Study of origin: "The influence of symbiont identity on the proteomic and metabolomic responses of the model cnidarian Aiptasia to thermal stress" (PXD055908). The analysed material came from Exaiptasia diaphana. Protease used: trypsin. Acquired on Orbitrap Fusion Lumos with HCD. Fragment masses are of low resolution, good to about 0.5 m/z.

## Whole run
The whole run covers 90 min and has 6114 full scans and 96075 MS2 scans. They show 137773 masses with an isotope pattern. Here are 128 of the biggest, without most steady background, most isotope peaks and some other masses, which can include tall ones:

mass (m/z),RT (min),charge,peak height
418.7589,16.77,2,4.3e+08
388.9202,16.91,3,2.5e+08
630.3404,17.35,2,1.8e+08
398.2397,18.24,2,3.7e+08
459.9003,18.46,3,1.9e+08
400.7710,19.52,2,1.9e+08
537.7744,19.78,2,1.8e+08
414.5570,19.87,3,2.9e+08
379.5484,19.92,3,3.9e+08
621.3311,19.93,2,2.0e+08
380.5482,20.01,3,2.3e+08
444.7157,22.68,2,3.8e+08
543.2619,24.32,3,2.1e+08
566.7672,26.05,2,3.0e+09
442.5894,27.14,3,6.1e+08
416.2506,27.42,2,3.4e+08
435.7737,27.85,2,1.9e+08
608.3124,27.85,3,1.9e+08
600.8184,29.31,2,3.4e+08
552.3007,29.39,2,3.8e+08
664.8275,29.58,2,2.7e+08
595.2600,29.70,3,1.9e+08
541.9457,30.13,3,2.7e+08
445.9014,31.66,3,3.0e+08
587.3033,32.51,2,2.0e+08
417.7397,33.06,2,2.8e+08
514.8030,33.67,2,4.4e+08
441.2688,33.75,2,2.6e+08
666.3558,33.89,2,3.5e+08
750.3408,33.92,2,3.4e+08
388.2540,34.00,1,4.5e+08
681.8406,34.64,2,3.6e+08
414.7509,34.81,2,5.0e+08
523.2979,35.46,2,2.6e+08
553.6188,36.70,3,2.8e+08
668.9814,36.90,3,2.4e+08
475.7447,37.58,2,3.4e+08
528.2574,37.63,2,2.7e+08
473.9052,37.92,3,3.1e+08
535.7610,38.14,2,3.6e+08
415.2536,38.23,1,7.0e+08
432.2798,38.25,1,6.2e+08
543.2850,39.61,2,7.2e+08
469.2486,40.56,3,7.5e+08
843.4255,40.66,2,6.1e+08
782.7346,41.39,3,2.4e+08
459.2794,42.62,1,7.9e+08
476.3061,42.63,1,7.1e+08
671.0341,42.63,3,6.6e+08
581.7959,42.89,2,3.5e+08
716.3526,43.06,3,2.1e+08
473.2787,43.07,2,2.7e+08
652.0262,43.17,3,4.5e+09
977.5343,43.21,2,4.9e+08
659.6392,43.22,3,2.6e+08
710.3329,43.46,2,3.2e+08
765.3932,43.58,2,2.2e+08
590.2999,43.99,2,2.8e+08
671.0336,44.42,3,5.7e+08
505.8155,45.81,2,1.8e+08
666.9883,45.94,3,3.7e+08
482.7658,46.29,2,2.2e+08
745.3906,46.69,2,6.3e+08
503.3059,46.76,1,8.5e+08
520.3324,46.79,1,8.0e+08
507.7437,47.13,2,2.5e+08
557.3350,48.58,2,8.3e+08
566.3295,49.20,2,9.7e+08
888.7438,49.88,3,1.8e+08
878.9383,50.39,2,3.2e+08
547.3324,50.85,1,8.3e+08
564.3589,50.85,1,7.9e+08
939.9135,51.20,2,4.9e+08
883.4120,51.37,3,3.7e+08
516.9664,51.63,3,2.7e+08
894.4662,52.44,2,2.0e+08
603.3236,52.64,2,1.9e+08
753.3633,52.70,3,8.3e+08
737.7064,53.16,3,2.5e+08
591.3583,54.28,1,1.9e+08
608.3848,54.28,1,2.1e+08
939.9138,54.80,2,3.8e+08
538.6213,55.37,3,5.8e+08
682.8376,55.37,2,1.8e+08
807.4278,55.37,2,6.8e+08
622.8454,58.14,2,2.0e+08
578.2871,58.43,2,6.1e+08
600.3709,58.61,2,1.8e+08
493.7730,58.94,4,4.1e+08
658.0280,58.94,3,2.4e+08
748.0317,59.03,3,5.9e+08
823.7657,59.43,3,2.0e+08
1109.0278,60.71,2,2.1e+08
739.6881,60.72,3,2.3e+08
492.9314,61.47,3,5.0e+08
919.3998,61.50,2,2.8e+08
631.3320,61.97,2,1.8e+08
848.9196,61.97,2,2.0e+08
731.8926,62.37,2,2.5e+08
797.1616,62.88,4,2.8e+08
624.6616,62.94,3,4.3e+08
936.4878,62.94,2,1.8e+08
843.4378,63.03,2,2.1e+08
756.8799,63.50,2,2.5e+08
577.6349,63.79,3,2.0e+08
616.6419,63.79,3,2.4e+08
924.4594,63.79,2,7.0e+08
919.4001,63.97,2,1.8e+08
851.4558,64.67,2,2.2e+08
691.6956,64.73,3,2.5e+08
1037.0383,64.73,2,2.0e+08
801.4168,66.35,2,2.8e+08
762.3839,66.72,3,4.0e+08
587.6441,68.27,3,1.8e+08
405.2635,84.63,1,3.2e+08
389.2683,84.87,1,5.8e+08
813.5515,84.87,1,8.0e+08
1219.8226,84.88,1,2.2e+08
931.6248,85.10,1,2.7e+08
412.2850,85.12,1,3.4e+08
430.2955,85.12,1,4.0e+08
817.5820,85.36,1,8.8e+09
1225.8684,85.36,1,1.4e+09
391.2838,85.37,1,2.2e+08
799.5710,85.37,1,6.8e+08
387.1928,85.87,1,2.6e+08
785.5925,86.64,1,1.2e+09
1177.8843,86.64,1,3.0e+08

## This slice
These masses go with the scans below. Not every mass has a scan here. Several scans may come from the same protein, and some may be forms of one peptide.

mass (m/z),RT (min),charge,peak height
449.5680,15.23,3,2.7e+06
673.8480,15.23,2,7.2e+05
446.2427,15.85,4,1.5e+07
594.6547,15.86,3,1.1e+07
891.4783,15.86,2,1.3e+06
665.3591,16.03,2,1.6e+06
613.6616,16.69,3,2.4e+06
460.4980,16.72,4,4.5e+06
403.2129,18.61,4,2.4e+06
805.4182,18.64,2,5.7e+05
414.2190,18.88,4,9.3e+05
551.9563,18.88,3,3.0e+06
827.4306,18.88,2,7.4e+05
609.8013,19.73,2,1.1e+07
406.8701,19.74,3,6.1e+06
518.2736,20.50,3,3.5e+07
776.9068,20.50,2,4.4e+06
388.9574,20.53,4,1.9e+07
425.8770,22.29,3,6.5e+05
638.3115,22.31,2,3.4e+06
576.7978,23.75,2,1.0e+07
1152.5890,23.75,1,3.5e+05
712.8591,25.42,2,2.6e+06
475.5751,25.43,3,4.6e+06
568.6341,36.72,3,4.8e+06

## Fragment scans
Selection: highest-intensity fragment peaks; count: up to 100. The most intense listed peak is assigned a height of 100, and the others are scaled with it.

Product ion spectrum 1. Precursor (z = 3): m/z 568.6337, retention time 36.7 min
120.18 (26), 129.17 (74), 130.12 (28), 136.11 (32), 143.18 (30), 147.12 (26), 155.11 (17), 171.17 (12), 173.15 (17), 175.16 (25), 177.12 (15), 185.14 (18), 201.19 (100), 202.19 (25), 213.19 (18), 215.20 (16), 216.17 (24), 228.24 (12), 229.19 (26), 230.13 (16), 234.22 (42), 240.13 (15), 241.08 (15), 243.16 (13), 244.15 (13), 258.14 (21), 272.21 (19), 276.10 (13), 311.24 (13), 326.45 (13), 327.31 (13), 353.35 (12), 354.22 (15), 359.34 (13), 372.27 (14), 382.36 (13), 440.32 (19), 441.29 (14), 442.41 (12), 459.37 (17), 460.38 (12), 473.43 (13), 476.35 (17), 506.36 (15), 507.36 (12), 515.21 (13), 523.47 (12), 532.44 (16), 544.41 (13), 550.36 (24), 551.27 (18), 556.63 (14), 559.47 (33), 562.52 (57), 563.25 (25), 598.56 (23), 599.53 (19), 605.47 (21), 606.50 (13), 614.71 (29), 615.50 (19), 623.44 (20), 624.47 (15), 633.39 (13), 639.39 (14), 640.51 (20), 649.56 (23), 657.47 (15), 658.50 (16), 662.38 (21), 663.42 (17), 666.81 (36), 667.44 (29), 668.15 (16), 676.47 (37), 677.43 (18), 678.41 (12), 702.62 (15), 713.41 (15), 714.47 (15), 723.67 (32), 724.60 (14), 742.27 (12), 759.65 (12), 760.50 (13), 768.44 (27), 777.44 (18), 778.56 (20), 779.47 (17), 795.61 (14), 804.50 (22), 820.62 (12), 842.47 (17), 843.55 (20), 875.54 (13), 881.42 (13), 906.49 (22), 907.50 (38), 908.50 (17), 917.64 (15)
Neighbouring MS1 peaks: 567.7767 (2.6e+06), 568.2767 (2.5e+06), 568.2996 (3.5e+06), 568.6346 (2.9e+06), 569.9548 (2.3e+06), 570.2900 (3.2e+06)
What each peak is:
129.17: y1-H2O
147.12: y1
234.22: y2
258.14: b2
459.37: y8++ or y4-NH3
476.35: y4
559.47: y10++
562.52: prec-H2O+++
605.47: y5
623.44: y11++
657.47: b6
666.81: y12++
676.47: y6
677.43: y6 13C
723.67: y13++
804.50: y7
917.64: y8
ID: QELSQAELKAELESK picked at isotope +1 (secure)
Protein: Uncharacterized protein (A0A913WWE5)

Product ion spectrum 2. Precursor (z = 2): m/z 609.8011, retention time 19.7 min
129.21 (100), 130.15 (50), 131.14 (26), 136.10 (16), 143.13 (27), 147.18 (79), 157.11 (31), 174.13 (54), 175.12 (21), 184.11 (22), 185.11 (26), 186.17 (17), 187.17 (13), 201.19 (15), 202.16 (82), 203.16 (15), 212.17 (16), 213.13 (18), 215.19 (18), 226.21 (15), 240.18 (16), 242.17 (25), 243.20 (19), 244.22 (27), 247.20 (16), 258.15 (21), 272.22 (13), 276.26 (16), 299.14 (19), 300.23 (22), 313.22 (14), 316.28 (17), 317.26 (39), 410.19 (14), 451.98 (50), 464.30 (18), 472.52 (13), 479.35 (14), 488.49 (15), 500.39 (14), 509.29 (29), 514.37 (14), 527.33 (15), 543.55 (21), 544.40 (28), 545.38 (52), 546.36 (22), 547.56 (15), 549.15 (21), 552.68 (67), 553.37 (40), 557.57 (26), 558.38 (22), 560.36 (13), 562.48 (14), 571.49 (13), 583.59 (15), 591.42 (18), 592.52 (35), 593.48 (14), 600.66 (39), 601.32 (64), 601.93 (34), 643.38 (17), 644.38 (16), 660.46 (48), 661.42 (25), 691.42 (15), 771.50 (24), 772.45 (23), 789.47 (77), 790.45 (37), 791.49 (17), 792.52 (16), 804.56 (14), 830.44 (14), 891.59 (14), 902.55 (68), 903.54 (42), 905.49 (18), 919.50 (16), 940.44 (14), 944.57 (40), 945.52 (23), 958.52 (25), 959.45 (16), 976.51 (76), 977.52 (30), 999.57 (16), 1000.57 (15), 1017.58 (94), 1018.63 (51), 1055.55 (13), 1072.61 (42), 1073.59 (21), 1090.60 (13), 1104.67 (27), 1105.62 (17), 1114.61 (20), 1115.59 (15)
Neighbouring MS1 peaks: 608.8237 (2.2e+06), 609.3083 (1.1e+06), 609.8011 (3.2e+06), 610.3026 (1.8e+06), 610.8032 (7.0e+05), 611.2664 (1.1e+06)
What each peak is:
129.21: y1-H2O
147.18: y1
174.13: a2
184.11: b2-H2O
185.11: b2-NH3
202.16: b2
276.26: y2
299.14: b3-H2O
300.23: b3-NH3
317.26: b3
451.98: y7++
509.29: y8++
545.38: y4
546.36: y4 13C
600.66: prec-H2O++
643.38: y5-NH3
660.46: y5
661.42: y5 13C
771.50: y6-H2O
789.47: y6
790.45: y6 13C
830.44: b7
902.55: y7
903.54: y7 13C
999.57: y8-H2O
1017.58: y8
1018.63: y8 13C
1055.55: b9-NH3
1072.61: b9
1073.59: b9 13C
1104.67: y9
1105.62: y9 13C
ID: NSDLEDRLEK (secure)
Protein: Uncharacterized protein (A0A913WWE5)

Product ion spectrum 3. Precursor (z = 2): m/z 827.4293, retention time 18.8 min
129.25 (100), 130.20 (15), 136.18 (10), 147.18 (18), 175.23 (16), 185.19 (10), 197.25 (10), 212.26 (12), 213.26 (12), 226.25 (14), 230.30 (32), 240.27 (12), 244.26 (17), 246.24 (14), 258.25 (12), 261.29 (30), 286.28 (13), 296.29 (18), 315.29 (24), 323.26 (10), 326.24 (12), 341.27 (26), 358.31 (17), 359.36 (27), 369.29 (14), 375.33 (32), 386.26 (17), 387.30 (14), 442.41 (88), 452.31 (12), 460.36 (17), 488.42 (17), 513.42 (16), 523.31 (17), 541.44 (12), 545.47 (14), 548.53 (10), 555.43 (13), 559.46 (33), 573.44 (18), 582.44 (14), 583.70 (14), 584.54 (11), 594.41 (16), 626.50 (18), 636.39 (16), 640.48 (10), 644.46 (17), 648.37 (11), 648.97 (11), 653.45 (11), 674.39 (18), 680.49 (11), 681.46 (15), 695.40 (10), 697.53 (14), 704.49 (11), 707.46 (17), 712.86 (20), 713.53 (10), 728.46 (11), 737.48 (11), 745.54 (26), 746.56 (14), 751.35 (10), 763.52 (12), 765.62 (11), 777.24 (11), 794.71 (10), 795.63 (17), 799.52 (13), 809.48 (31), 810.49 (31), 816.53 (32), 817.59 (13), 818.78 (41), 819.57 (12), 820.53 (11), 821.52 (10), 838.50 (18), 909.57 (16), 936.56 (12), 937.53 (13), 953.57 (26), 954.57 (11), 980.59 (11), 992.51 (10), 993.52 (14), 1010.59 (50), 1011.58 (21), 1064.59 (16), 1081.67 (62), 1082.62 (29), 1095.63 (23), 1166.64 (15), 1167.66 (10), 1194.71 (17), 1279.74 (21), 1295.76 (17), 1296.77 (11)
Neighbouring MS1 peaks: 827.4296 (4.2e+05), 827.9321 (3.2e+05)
What each peak is:
129.25: y1-H2O
147.18: y1
212.26: b2-H2O
213.26: b2-NH3
230.30: b2
244.26: y2-NH3
261.29: y2
341.27: b3-H2O
358.31: y3-NH3
359.36: b3
375.33: y3
442.41: b4-H2O
460.36: b4
488.42: y4
541.44: y5-H2O or y11++
545.47: a5
555.43: b5-H2O
559.46: y5
573.44: b5
626.50: b6-H2O
644.46: b6
674.39: y6
728.46: y7-NH3
745.54: y7
746.56: y7 13C
777.24: y15++
799.52: y8-NH3
816.53: y8
817.59: y8 13C
818.78: prec-H2O++
838.50: b8
909.57: b9
936.56: y9-NH3
953.57: y9
954.57: y9 13C
980.59: b10
1010.59: y10
1011.58: y10 13C
1064.59: y11-NH3
1081.67: y11
1082.62: y11 13C
1095.63: b11
1166.64: b12
1167.66: b12 13C
1194.71: y12
1279.74: b13
1295.76: y13
1296.77: y13 13C
ID: TKETIAGHAADALNNK (secure)
Protein: Uncharacterized protein (A0A913WWE5)

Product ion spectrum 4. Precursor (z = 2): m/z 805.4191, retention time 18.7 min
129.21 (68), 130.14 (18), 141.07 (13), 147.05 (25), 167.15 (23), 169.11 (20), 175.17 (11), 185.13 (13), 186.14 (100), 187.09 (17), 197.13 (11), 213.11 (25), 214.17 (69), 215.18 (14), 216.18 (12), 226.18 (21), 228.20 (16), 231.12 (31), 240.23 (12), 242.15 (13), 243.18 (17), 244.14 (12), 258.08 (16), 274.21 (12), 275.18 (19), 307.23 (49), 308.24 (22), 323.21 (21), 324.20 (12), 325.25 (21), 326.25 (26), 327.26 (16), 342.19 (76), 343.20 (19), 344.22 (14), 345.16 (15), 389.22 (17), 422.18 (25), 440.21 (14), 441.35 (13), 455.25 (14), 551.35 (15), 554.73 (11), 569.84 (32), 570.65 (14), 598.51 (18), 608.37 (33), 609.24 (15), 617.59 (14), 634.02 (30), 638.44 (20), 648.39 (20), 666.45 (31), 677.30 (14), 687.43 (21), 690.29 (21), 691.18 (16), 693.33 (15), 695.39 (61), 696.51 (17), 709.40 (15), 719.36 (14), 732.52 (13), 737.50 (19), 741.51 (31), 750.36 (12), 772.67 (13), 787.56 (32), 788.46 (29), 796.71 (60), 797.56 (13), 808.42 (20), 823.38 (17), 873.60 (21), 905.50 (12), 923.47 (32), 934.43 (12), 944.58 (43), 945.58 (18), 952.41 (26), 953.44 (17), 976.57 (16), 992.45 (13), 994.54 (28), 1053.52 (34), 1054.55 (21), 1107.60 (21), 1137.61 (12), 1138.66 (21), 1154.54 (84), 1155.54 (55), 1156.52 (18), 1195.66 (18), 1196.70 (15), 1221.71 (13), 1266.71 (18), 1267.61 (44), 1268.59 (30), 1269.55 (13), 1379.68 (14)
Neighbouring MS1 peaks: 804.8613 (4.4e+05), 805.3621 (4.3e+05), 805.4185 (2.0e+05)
What each peak is:
129.21: y1-H2O
147.05: y1
213.11: b2-H2O
231.12: b2
275.18: y2
326.25: b3-H2O
344.22: b3
389.22: y3
569.84: y10++
598.51: y11++ or y5-H2O
634.02: y12++
638.44: a6
648.39: b6-H2O
666.45: b6
687.43: y6
719.36: b7-H2O
737.50: b7
796.71: prec-H2O++
808.42: b8
873.60: y8
905.50: b9-H2O
923.47: b9
944.58: y9
945.58: y9 13C
976.57: b10-H2O
994.54: b10
1107.60: b11
1138.66: y10
1195.66: y11
1196.70: y11 13C
1221.71: b12
1266.71: y12
1379.68: y13
ID: ETIAGH[Carbamidomethyl]AADALNNKK (probable)
Protein: Uncharacterized protein (A0A913WWE5)

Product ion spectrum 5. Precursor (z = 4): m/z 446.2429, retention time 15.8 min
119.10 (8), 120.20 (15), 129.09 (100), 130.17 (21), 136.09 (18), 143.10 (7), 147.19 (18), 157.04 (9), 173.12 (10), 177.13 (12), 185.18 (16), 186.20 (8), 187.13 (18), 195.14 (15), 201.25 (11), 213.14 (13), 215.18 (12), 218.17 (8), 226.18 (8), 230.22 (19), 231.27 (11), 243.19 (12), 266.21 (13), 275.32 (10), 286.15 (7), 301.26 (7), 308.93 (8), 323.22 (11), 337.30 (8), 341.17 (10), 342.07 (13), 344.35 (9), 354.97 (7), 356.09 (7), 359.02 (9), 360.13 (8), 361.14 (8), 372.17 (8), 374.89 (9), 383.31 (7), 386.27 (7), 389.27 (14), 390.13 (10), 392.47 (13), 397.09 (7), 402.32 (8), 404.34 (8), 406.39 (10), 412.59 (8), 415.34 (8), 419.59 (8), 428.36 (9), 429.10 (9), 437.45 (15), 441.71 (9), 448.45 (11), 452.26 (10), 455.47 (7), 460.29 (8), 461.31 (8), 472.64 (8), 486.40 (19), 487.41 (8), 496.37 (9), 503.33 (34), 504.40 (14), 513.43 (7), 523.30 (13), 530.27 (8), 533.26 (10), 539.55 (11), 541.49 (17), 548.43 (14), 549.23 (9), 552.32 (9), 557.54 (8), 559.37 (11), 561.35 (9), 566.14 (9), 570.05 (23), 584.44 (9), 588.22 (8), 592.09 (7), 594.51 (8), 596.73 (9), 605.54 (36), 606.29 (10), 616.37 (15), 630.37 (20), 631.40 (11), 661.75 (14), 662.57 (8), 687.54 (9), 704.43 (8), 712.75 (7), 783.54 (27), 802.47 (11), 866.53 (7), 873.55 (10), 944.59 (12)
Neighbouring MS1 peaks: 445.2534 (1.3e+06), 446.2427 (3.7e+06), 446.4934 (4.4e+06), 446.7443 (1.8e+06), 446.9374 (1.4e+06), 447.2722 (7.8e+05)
Against scan 3, the neutral mass is about 128.10 Da heavier. The peaks in common include scan 3's b2, b4 and y1. Shifted by that mass: that scan's y2 to 389.27 (y3 here), y3 to 503.33 (y4 here), y4 to 616.37 (y5 here), y5 to 687.54 (y6 here), y6 to 802.47 (y7 here).
What each peak is:
129.09: y1-H2O
147.19: y1
213.14: b2-NH3
230.22: b2
275.32: y2
341.17: b3-H2O
389.27: y3
437.45: y8++
455.47: b9++
460.29: b4
503.33: y4
504.40: y4 13C
541.49: y10++
548.43: b11++
570.05: y11++
605.54: y12++
616.37: y5
687.54: y6
802.47: y7
873.55: y8
944.59: y9
ID: TKETIAGHAADALNNKK (secure)
Protein: Uncharacterized protein (A0A913WWE5)

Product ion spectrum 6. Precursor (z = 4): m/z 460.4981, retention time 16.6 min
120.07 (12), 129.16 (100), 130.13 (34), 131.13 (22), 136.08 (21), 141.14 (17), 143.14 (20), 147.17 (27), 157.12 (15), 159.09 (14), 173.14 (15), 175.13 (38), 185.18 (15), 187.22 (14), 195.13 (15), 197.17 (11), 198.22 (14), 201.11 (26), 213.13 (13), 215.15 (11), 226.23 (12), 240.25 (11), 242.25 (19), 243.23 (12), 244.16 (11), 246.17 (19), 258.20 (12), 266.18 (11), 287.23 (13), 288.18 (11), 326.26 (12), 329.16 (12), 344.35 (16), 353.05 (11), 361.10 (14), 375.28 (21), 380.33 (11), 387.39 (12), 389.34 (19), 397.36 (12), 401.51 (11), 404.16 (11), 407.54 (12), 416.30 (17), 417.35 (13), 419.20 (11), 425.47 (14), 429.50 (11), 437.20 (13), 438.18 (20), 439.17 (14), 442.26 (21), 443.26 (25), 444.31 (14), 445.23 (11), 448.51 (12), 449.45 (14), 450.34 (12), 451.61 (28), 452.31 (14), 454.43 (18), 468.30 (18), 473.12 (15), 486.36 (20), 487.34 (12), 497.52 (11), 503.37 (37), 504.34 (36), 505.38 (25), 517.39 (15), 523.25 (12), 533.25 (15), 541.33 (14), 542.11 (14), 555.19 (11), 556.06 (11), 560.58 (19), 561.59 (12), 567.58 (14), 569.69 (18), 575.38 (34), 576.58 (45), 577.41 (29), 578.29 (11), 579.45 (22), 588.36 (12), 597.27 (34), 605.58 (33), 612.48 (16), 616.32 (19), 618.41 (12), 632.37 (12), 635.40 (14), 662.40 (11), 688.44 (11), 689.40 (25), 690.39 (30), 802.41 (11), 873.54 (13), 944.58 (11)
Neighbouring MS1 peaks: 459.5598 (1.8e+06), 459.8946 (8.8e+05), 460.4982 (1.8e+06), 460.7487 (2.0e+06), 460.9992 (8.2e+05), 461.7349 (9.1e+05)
Against scan 5, the neutral mass is about 57.02 Da heavier. Recurring here: that scan's y4, y5, y7, y8, y8++, y9, y10++ and y12++. Shifted by that mass, divided by the ion's charge: scan 5's b2 to 287.23, b4 to 517.39, b11++ to 576.58.
What each peak is:
129.16: y1-H2O
147.17: y1
159.09: b1
287.23: b2
389.34: y3
416.30: b3
437.20: y8++
448.51: b8++
503.37: y4
517.39: b4
541.33: y10++
576.58: b11++
605.58: y12++
616.32: y5
802.41: y7
873.54: y8
944.58: y9
ID: [Carbamidomethyl]-TKETIAGHAADALNNKK (probable)
Protein: Uncharacterized protein (A0A913WWE5)

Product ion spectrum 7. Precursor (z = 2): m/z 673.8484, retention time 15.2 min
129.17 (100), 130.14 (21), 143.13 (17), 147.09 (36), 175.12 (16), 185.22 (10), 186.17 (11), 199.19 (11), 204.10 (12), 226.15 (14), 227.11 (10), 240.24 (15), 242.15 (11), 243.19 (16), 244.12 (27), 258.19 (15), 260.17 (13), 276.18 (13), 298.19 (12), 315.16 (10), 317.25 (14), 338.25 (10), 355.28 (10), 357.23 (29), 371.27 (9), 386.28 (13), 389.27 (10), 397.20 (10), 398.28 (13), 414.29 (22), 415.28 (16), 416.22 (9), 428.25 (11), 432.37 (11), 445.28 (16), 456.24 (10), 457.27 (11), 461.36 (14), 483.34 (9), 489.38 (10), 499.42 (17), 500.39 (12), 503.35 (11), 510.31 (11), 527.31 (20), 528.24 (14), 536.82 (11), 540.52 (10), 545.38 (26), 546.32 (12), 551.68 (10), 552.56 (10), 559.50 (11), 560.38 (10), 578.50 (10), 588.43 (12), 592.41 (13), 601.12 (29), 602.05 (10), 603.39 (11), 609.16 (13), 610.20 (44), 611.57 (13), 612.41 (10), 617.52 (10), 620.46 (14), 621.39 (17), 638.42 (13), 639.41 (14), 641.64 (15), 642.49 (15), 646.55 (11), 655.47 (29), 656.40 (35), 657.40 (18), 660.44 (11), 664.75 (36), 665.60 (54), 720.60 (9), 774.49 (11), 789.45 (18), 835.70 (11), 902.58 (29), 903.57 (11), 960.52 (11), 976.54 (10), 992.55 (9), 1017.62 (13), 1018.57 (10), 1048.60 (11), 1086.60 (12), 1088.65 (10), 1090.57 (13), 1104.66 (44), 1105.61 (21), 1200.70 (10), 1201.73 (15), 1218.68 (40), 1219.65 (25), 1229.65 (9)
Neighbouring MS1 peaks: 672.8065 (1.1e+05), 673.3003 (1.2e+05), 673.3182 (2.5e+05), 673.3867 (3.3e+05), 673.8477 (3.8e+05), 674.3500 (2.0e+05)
Compared with scan 2, the neutral mass is about 128.09 Da heavier. Shared peaks include that scan's y1, y2, y4, y5, y6, y7, y8 and y9. Shifted by that mass: that scan's b3 to 445.28 (b4 here), b9 to 1200.70 (b10 here).
What each peak is:
129.17: y1-H2O
147.09: y1
226.15: b2-NH3
243.19: b2
258.19: y2-H2O
276.18: y2
371.27: y3-H2O
389.27: y3
428.25: b4-NH3
445.28: b4
545.38: y4
546.32: y4 13C
610.20: y10++
660.44: y5
664.75: prec-H2O++
789.45: y6
902.58: y7
903.57: y7 13C
1017.62: y8
1018.57: y8 13C
1086.60: y9-H2O
1104.66: y9
1105.61: y9 13C
1200.70: b10
1218.68: y10
1219.65: y10 13C
ID: KNSDLEDRLEK (secure)
Protein: Uncharacterized protein (A0A913WWE5)

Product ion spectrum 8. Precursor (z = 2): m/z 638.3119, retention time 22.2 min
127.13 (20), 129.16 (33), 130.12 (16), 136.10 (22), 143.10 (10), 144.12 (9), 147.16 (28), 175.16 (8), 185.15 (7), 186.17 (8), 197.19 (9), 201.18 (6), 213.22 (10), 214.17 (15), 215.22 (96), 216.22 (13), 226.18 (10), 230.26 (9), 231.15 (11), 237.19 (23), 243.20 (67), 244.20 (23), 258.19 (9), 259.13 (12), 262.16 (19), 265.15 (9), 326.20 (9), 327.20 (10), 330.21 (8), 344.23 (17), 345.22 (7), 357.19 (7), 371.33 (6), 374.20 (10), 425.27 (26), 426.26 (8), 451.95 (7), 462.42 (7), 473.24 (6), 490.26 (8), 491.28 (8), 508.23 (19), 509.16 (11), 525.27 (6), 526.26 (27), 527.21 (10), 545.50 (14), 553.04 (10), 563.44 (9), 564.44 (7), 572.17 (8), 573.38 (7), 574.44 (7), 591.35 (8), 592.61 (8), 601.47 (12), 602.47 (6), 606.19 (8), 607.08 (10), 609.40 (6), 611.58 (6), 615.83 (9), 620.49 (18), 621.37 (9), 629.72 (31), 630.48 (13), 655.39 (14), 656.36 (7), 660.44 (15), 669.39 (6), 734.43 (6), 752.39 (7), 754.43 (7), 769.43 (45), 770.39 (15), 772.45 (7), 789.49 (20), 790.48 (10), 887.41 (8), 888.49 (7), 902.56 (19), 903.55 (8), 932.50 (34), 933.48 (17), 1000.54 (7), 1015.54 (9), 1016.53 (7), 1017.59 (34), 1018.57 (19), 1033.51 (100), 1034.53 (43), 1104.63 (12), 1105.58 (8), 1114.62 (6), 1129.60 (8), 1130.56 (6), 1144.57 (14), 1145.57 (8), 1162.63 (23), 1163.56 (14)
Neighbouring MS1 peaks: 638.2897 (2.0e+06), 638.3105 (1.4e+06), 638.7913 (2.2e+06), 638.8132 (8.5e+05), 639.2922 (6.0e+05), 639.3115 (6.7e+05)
Against scan 2, this peptide measures about 57.02 Da heavier. Shared peaks include scan 2's y1, y4, y5, y6, y7, y7++, y8 and y9. Moved by the same mass: scan 2's b2 to 259.13, b3 to 374.20, b7 to 887.41, b9 to 1129.60.
What each peak is:
129.16: y1-H2O
147.16: y1
231.15: a2
258.19: y2-H2O
259.13: b2
357.19: b3-NH3
371.33: y3-H2O
374.20: b3
451.95: y7++
545.50: y4
553.04: y9++
629.72: prec-H2O++
660.44: y5
772.45: y6-NH3
789.49: y6
790.48: y6 13C
887.41: b7
902.56: y7
903.55: y7 13C
1017.59: y8
1018.57: y8 13C
1104.63: y9
1105.58: y9 13C
1129.60: b9
1130.56: b9 13C
ID: [Carbamidomethyl]-NSDLEDRLEK (probable)
Protein: Uncharacterized protein (A0A913WWE5)

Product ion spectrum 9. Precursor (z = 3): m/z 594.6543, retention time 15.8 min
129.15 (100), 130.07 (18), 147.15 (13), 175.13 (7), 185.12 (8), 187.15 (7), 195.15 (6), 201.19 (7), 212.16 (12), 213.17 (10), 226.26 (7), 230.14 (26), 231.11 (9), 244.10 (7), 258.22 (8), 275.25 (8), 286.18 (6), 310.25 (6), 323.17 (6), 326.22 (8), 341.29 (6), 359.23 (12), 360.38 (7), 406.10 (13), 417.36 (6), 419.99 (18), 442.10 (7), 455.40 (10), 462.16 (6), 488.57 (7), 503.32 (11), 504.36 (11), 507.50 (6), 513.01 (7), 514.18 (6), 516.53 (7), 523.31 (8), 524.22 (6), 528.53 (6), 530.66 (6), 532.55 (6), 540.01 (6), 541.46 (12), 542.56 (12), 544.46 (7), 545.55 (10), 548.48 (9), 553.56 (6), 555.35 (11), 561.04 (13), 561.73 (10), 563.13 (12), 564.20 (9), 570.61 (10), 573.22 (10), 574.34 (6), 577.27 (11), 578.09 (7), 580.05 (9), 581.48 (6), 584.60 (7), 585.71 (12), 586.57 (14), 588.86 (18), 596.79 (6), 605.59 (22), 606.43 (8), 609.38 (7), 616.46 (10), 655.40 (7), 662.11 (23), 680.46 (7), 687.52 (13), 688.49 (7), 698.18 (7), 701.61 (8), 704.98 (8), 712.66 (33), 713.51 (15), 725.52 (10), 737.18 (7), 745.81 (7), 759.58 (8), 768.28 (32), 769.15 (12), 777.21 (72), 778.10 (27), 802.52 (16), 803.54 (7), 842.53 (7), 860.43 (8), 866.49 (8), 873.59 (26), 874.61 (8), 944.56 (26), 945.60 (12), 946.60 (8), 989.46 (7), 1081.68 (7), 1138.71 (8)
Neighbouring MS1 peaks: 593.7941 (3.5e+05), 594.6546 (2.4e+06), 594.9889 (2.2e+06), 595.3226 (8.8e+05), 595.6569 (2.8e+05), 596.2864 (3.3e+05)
Same neutral mass as scan 5, in a different charge state and at about the same time. Shared peaks include scan 5's y4, y5, y6, y7, y8, y9, y10++ and y12++.
What each peak is:
129.15: y1-H2O
147.15: y1
195.15: y3++
212.16: b2-H2O
230.14: b2
258.22: y2-NH3
275.25: y2
341.29: b3-H2O
359.23: b3
419.99: b8++
455.40: b9++
503.32: y4
541.46: y10++
548.48: b11++
555.35: b5-H2O
561.04: y11-H2O++ or y16+++
573.22: b5
588.86: prec-H2O+++
605.59: y12++
616.46: y5
662.11: y13++
687.52: y6
712.66: y14++
777.21: y15++
802.52: y7
803.54: y7 13C
873.59: y8
874.61: y8 13C
944.56: y9
945.60: y9 13C
1081.68: y10
1138.71: y11
ID: TKETIAGHAADALNNKK (secure)
Protein: Uncharacterized protein (A0A913WWE5)

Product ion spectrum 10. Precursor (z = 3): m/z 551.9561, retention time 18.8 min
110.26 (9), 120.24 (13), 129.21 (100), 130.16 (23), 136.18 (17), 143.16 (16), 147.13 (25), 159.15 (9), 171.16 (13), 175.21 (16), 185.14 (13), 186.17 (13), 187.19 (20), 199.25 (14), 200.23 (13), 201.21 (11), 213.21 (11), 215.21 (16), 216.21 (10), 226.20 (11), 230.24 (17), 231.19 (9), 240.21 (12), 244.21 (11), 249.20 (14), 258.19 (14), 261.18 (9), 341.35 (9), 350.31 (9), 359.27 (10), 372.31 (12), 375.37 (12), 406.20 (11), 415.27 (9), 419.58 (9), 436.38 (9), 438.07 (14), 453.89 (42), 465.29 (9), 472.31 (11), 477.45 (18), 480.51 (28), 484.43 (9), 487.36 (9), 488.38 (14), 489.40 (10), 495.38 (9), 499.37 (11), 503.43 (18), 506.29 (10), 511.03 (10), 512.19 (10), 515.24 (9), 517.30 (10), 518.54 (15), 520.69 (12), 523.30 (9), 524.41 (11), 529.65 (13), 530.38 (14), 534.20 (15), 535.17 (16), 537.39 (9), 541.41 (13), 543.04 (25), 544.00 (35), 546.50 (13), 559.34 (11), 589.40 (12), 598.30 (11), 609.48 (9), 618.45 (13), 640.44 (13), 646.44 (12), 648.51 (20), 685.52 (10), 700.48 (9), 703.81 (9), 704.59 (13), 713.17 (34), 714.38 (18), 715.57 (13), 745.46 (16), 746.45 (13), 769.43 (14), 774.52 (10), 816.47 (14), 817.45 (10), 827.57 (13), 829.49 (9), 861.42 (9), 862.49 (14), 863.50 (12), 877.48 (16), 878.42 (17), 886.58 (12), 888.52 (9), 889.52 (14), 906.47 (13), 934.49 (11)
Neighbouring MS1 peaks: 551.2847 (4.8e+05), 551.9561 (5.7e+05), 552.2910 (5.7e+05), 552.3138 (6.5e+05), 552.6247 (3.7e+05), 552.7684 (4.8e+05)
The same neutral mass as scan 3, at another charge and at about the same time. The peaks in common include scan 3's b3, y1, y2, y3, y4, y5, y7 and y8.
What each peak is:
110.26: immonium H
129.21: y1-H2O
147.13: y1
230.24: b2
261.18: y2
359.27: b3
375.37: y3
477.45: y9++
488.38: y4
541.41: y11++ or y5-H2O
559.34: y5
640.44: b13++
648.51: y13++
713.17: y14++
745.46: y7
816.47: y8
ID: TKETIAGHAADALNNK (secure)
Protein: Uncharacterized protein (A0A913WWE5)

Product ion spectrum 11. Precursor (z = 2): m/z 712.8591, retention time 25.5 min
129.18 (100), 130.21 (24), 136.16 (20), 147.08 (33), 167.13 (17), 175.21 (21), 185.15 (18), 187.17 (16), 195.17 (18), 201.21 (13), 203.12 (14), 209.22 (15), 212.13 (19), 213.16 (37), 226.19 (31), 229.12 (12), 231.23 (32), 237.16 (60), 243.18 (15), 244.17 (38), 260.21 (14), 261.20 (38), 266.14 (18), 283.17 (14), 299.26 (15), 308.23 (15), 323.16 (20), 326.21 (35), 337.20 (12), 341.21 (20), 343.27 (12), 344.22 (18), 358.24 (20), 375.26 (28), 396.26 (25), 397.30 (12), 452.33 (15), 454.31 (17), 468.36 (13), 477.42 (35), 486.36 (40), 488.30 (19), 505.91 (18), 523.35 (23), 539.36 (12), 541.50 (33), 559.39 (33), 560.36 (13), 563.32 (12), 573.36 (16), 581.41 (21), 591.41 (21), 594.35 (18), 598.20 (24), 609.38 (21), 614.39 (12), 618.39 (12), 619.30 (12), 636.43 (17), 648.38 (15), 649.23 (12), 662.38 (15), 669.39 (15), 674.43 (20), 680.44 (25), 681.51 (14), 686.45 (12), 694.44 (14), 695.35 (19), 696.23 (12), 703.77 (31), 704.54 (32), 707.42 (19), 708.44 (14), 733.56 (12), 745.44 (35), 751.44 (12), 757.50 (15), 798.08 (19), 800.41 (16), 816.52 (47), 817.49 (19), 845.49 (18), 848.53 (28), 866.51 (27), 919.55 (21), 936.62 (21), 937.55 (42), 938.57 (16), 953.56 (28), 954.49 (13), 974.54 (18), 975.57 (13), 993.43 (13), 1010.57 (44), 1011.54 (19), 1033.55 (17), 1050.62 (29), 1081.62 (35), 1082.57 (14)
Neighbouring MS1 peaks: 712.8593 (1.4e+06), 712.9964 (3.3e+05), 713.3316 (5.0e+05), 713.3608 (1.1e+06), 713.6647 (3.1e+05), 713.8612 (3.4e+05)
Relative to scan 4, this peptide measures about 185.12 Da lighter. The peaks in common include that scan's b2, b3 and y1. Moved by the same mass, divided by the ion's charge: that scan's y10 to 953.56 (y9 here), y10++ to 477.42 (y9++ here), y11 to 1010.57 (y10 here), y12 to 1081.62 (y11 here), y12++ to 541.50 (y11++ here).
What each peak is:
129.18: y1-H2O
147.08: y1
203.12: a2
213.16: b2-H2O
231.23: b2
243.18: y2-H2O
244.17: y2-NH3
261.20: y2
326.21: b3-H2O
344.22: b3
358.24: y3-NH3
375.26: y3
454.31: b5-H2O
477.42: y9++
488.30: y4
505.91: y10++
541.50: y11++
559.39: y5
560.36: y5 13C
581.41: a6
591.41: b6-H2O
609.38: b6
648.38: y13++
662.38: b7-H2O
674.43: y6
680.44: b7
681.51: b7 13C
703.77: prec-H2O++
745.44: y7
751.44: b8
816.52: y8
817.49: y8 13C
866.51: b9
919.55: b10-H2O
937.55: b10
938.57: b10 13C
953.56: y9
954.49: y9 13C
1010.57: y10
1011.54: y10 13C
1050.62: b11
1081.62: y11
1082.57: y11 13C
ID: ETIAGHAADALNNK (secure)
Protein: Uncharacterized protein (A0A913WWE5)

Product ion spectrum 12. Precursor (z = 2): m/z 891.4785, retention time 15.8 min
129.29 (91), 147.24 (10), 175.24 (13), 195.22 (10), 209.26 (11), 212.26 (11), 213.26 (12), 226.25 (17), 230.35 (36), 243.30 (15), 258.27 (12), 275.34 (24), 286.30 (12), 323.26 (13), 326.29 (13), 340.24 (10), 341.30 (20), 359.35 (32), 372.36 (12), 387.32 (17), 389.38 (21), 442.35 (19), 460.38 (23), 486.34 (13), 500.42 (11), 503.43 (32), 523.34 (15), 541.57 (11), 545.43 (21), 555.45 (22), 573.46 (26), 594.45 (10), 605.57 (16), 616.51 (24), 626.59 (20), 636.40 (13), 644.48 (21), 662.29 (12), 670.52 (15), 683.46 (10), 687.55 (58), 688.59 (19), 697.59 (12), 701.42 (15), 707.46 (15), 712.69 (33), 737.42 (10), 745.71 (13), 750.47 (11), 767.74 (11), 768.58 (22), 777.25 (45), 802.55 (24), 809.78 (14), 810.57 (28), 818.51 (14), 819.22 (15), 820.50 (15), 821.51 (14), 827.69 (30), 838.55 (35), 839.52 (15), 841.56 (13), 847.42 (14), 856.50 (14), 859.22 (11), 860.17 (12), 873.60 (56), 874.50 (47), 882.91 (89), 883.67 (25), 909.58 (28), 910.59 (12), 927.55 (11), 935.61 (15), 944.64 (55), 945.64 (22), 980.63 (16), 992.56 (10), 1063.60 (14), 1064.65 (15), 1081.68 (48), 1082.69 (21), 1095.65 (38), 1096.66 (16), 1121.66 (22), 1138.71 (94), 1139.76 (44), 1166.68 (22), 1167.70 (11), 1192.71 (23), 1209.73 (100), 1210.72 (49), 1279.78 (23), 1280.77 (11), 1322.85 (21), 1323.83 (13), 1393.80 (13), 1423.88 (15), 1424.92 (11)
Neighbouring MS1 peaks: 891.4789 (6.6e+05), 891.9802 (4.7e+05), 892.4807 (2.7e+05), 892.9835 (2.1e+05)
The same neutral mass as scan 5, at another charge and at about the same time. Shared peaks include that scan's y4, y5, y6, y7, y8, y9, y10++ and y12++.
What each peak is:
129.29: y1-H2O
147.24: y1
212.26: b2-H2O
213.26: b2-NH3
230.35: b2
258.27: y2-NH3
275.34: y2
341.30: b3-H2O
359.35: b3
372.36: y3-NH3
389.38: y3
442.35: b4-H2O
460.38: b4
486.34: y4-NH3
503.43: y4
541.57: y10++
545.43: a5
555.45: b5-H2O
573.46: b5
605.57: y12++
616.51: y5
644.48: b6
670.52: y6-NH3
683.46: b7-H2O
687.55: y6
688.59: y6 13C
701.42: b7
712.69: y14++
777.25: y15++
802.55: y7
820.50: b8-H2O
838.55: b8
839.52: b8 13C
873.60: y8
882.91: prec-H2O++
909.58: b9
910.59: b9 13C
944.64: y9
945.64: y9 13C
980.63: b10
1064.65: y10-NH3
1081.68: y10
1082.69: y10 13C
1095.65: b11
1096.66: b11 13C
1121.66: y11-NH3
1138.71: y11
1139.76: y11 13C
1166.68: b12
1167.70: b12 13C
1192.71: y12-NH3
1209.73: y12
1210.72: y12 13C
1279.78: b13
1280.77: b13 13C
1322.85: y13
1323.83: y13 13C
1393.80: b14
1423.88: y14
1424.92: y14 13C
ID: TKETIAGHAADALNNKK (secure)
Protein: Uncharacterized protein (A0A913WWE5)

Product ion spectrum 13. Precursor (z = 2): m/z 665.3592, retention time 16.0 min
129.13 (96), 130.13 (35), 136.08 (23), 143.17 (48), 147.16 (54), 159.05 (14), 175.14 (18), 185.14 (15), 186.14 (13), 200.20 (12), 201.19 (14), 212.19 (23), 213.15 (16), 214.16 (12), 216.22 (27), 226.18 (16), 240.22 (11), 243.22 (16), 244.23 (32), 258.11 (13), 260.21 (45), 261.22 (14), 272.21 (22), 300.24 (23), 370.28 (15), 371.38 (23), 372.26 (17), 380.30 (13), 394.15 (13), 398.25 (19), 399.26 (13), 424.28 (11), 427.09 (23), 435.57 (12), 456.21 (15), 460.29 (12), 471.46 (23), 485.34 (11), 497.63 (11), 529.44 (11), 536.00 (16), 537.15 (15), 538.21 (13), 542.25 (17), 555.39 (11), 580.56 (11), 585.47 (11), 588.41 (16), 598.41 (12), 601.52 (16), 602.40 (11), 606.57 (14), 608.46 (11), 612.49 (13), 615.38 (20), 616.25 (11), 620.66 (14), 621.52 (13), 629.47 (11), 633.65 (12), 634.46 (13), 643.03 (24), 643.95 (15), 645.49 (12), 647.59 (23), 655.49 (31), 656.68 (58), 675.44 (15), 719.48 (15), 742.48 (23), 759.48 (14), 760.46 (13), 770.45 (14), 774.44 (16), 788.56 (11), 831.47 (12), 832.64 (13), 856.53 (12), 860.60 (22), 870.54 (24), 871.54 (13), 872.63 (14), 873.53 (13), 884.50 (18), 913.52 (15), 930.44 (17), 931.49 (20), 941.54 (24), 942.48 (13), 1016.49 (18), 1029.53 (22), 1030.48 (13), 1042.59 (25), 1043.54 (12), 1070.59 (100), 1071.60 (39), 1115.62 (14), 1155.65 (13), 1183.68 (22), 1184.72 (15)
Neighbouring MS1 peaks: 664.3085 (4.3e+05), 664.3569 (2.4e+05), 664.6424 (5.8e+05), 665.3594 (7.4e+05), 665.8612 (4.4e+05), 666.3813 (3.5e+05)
What each peak is:
129.13: y1-H2O
147.16: y1
200.20: a2
243.22: y2-NH3
260.21: y2
460.29: y4
542.25: b4
588.41: y5
655.49: b5
656.68: prec-H2O++
675.44: y6
742.48: b6
788.56: y7
870.54: b7
871.54: b7 13C
941.54: b8
942.48: b8 13C
1070.59: b9
1071.60: b9 13C
1183.68: b10
1184.72: b10 13C
ID: ARQE[Carbamidomethyl]LSQAELK (uncertain)
Protein: Uncharacterized protein (A0A913WWE5), if the peptide is right

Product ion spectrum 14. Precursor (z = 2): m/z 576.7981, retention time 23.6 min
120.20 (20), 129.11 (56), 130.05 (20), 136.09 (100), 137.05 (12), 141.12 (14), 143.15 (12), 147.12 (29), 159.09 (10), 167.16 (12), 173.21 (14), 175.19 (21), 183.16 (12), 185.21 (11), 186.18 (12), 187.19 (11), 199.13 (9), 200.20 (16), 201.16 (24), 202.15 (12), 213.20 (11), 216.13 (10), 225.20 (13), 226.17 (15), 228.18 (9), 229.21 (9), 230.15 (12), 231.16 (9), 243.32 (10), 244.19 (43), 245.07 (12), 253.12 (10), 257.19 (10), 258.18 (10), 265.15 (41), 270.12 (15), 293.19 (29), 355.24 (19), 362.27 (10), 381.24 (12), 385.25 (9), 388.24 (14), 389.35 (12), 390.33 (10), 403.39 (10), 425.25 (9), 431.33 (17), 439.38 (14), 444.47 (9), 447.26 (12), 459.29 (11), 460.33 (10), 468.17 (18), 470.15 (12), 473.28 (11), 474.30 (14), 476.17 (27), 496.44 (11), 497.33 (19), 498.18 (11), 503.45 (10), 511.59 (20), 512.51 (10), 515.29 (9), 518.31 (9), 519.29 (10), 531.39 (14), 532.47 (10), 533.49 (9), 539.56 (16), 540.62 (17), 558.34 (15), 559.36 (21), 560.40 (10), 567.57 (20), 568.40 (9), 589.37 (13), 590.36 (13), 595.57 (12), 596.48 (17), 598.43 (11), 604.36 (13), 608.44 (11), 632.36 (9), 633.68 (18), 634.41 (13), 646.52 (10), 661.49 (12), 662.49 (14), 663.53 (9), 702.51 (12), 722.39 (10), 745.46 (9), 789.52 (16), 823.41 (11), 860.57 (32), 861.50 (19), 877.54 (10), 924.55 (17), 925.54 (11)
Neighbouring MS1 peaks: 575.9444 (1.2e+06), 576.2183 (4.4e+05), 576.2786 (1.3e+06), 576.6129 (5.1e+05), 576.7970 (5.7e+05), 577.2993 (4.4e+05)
What each peak is:
129.11: y1-H2O
147.12: y1
257.19: y2-H2O
265.15: a2
293.19: b2
362.27: y3
476.17: y4
589.37: y5
702.51: y6
789.52: y7
860.57: y8
861.50: y8 13C
ID: YEASLINSQK (secure)
Protein: Uncharacterized protein (A0A913WWE5)

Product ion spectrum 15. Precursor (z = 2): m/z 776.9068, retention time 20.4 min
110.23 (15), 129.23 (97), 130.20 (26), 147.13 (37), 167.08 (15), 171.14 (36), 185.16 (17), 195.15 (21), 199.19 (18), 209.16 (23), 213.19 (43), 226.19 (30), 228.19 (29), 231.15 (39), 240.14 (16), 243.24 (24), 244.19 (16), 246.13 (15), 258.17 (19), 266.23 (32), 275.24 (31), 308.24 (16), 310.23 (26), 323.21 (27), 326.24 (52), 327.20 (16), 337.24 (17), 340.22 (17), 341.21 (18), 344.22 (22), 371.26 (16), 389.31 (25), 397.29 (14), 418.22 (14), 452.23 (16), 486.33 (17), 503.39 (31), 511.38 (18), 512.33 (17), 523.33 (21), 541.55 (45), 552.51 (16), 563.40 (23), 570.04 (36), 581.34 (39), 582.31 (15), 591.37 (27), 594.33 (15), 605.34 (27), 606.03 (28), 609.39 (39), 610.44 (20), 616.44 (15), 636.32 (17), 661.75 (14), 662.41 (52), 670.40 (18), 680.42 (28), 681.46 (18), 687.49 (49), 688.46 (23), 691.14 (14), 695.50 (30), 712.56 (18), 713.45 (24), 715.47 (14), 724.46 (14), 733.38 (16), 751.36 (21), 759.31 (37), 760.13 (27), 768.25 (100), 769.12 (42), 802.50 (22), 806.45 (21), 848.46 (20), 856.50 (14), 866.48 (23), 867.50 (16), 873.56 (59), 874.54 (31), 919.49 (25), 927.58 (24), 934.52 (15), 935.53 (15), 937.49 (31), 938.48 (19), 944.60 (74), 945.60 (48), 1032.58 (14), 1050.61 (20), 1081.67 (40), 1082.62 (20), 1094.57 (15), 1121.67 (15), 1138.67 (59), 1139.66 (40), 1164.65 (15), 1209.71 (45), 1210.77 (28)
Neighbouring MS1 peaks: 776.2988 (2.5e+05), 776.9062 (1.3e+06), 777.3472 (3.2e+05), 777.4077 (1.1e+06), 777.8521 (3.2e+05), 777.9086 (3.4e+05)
Compared with scan 4, this peptide measures about 57.02 Da lighter. Shared peaks include that scan's b2, b3, y1, y2, y3, y6, y8 and y9. Shifted by that mass: scan 4's b6 to 609.39, b7 to 680.42, b8 to 751.36, b9 to 866.48, b10 to 937.49.
What each peak is:
110.23: immonium H
129.23: y1-H2O
147.13: y1
213.19: b2-H2O
231.15: b2
275.24: y2
326.24: b3-H2O
344.22: b3
371.26: y3-H2O
389.31: y3
397.29: b4-H2O
486.33: y4-NH3
503.39: y4
541.55: y10++
570.04: y11++
581.34: a6
591.37: b6-H2O
609.39: b6
610.44: b6 13C
616.44: y5
680.42: b7
687.49: y6
688.46: y6 13C
712.56: y14++
733.38: b8-H2O
751.36: b8
768.25: prec-H2O++
802.50: y7
848.46: b9-H2O
856.50: y8-NH3
866.48: b9
867.50: b9 13C
873.56: y8
874.54: y8 13C
919.49: b10-H2O
927.58: y9-NH3
937.49: b10
938.48: b10 13C
944.60: y9
945.60: y9 13C
1032.58: b11-H2O
1050.61: b11
1081.67: y10
1082.62: y10 13C
1121.67: y11-NH3
1138.67: y11
1139.66: y11 13C
1164.65: b12
1209.71: y12
1210.77: y12 13C
ID: ETIAGHAADALNNKK (secure)
Protein: Uncharacterized protein (A0A913WWE5)

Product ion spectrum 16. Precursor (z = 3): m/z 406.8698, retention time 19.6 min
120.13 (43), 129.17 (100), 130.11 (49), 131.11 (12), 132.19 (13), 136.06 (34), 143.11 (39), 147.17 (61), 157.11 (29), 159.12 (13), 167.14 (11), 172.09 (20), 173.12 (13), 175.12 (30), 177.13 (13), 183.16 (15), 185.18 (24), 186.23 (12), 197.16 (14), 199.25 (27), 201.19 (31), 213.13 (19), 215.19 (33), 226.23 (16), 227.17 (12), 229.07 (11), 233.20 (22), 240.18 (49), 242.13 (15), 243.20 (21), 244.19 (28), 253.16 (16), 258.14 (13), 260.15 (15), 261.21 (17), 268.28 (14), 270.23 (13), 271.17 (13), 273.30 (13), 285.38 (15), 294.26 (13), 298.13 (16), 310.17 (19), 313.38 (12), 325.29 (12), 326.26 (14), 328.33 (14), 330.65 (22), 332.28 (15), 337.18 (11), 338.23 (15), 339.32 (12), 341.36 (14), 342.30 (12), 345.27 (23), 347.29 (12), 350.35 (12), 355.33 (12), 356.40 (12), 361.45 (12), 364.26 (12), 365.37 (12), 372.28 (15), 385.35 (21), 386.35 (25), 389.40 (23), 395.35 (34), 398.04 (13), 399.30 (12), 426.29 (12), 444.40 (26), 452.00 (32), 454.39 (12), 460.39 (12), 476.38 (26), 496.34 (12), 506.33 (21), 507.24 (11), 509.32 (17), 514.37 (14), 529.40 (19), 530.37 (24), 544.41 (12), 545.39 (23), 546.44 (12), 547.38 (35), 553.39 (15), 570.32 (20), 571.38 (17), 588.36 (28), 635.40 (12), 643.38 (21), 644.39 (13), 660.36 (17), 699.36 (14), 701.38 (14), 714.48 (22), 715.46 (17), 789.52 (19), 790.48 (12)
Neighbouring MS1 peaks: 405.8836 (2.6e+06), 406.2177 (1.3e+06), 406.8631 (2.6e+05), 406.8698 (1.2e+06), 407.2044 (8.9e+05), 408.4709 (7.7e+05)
The same neutral mass as scan 2, in a different charge state and at about the same time. Shared peaks include scan 2's y1, y4, y5, y6, y7++ and y8++.
What each peak is:
129.17: y1-H2O
147.17: y1
389.40: y3
395.35: y6++
452.00: y7++
509.32: y8++
545.39: y4
660.36: y5
789.52: y6
790.48: y6 13C
ID: NSDLEDRLEK (secure)
Protein: Uncharacterized protein (A0A913WWE5)

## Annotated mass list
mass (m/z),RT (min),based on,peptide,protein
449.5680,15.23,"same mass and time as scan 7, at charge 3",KNSDLEDRLEK,Uncharacterized protein (A0A913WWE5)
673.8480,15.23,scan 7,KNSDLEDRLEK,Uncharacterized protein (A0A913WWE5)
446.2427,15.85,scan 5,TKETIAGHAADALNNKK,Uncharacterized protein (A0A913WWE5)
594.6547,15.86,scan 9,TKETIAGHAADALNNKK,Uncharacterized protein (A0A913WWE5)
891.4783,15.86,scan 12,TKETIAGHAADALNNKK,Uncharacterized protein (A0A913WWE5)
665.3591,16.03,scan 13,ARQE[Carbamidomethyl]LSQAELK (only a guess),"Uncharacterized protein (A0A913WWE5), if the peptide is right"
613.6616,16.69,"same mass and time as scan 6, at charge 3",[Carbamidomethyl]-TKETIAGHAADALNNKK,Uncharacterized protein (A0A913WWE5)
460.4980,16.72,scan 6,[Carbamidomethyl]-TKETIAGHAADALNNKK,Uncharacterized protein (A0A913WWE5)
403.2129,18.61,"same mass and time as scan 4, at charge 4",ETIAGH[Carbamidomethyl]AADALNNKK,Uncharacterized protein (A0A913WWE5)
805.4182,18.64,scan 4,ETIAGH[Carbamidomethyl]AADALNNKK,Uncharacterized protein (A0A913WWE5)
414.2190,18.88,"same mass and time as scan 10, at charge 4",TKETIAGHAADALNNK,Uncharacterized protein (A0A913WWE5)
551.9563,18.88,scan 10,TKETIAGHAADALNNK,Uncharacterized protein (A0A913WWE5)
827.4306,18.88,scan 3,TKETIAGHAADALNNK,Uncharacterized protein (A0A913WWE5)
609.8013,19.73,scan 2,NSDLEDRLEK,Uncharacterized protein (A0A913WWE5)
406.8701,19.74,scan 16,NSDLEDRLEK,Uncharacterized protein (A0A913WWE5)
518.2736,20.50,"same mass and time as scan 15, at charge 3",ETIAGHAADALNNKK,Uncharacterized protein (A0A913WWE5)
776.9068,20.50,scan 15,ETIAGHAADALNNKK,Uncharacterized protein (A0A913WWE5)
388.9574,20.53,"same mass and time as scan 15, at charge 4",ETIAGHAADALNNKK,Uncharacterized protein (A0A913WWE5)
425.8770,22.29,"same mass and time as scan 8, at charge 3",[Carbamidomethyl]-NSDLEDRLEK,Uncharacterized protein (A0A913WWE5)
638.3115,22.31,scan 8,[Carbamidomethyl]-NSDLEDRLEK,Uncharacterized protein (A0A913WWE5)
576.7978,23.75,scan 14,YEASLINSQK,Uncharacterized protein (A0A913WWE5)
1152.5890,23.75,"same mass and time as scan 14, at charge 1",YEASLINSQK,Uncharacterized protein (A0A913WWE5)
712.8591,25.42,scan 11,ETIAGHAADALNNK,Uncharacterized protein (A0A913WWE5)
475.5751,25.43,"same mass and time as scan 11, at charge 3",ETIAGHAADALNNK,Uncharacterized protein (A0A913WWE5)
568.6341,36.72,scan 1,QELSQAELKAELESK picked at isotope +1,Uncharacterized protein (A0A913WWE5)

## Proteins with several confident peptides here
- Scans 1, 2, 3, 4, 5, 6, 7, 8, 9, 10, 11, 12, 14, 15 and 16: 8 peptides of Uncharacterized protein (A0A913WWE5). These scans cover residues 250-259, 278-294, 316-326 and 329-343 of its 2825 residues. Scan 13 may belong here too.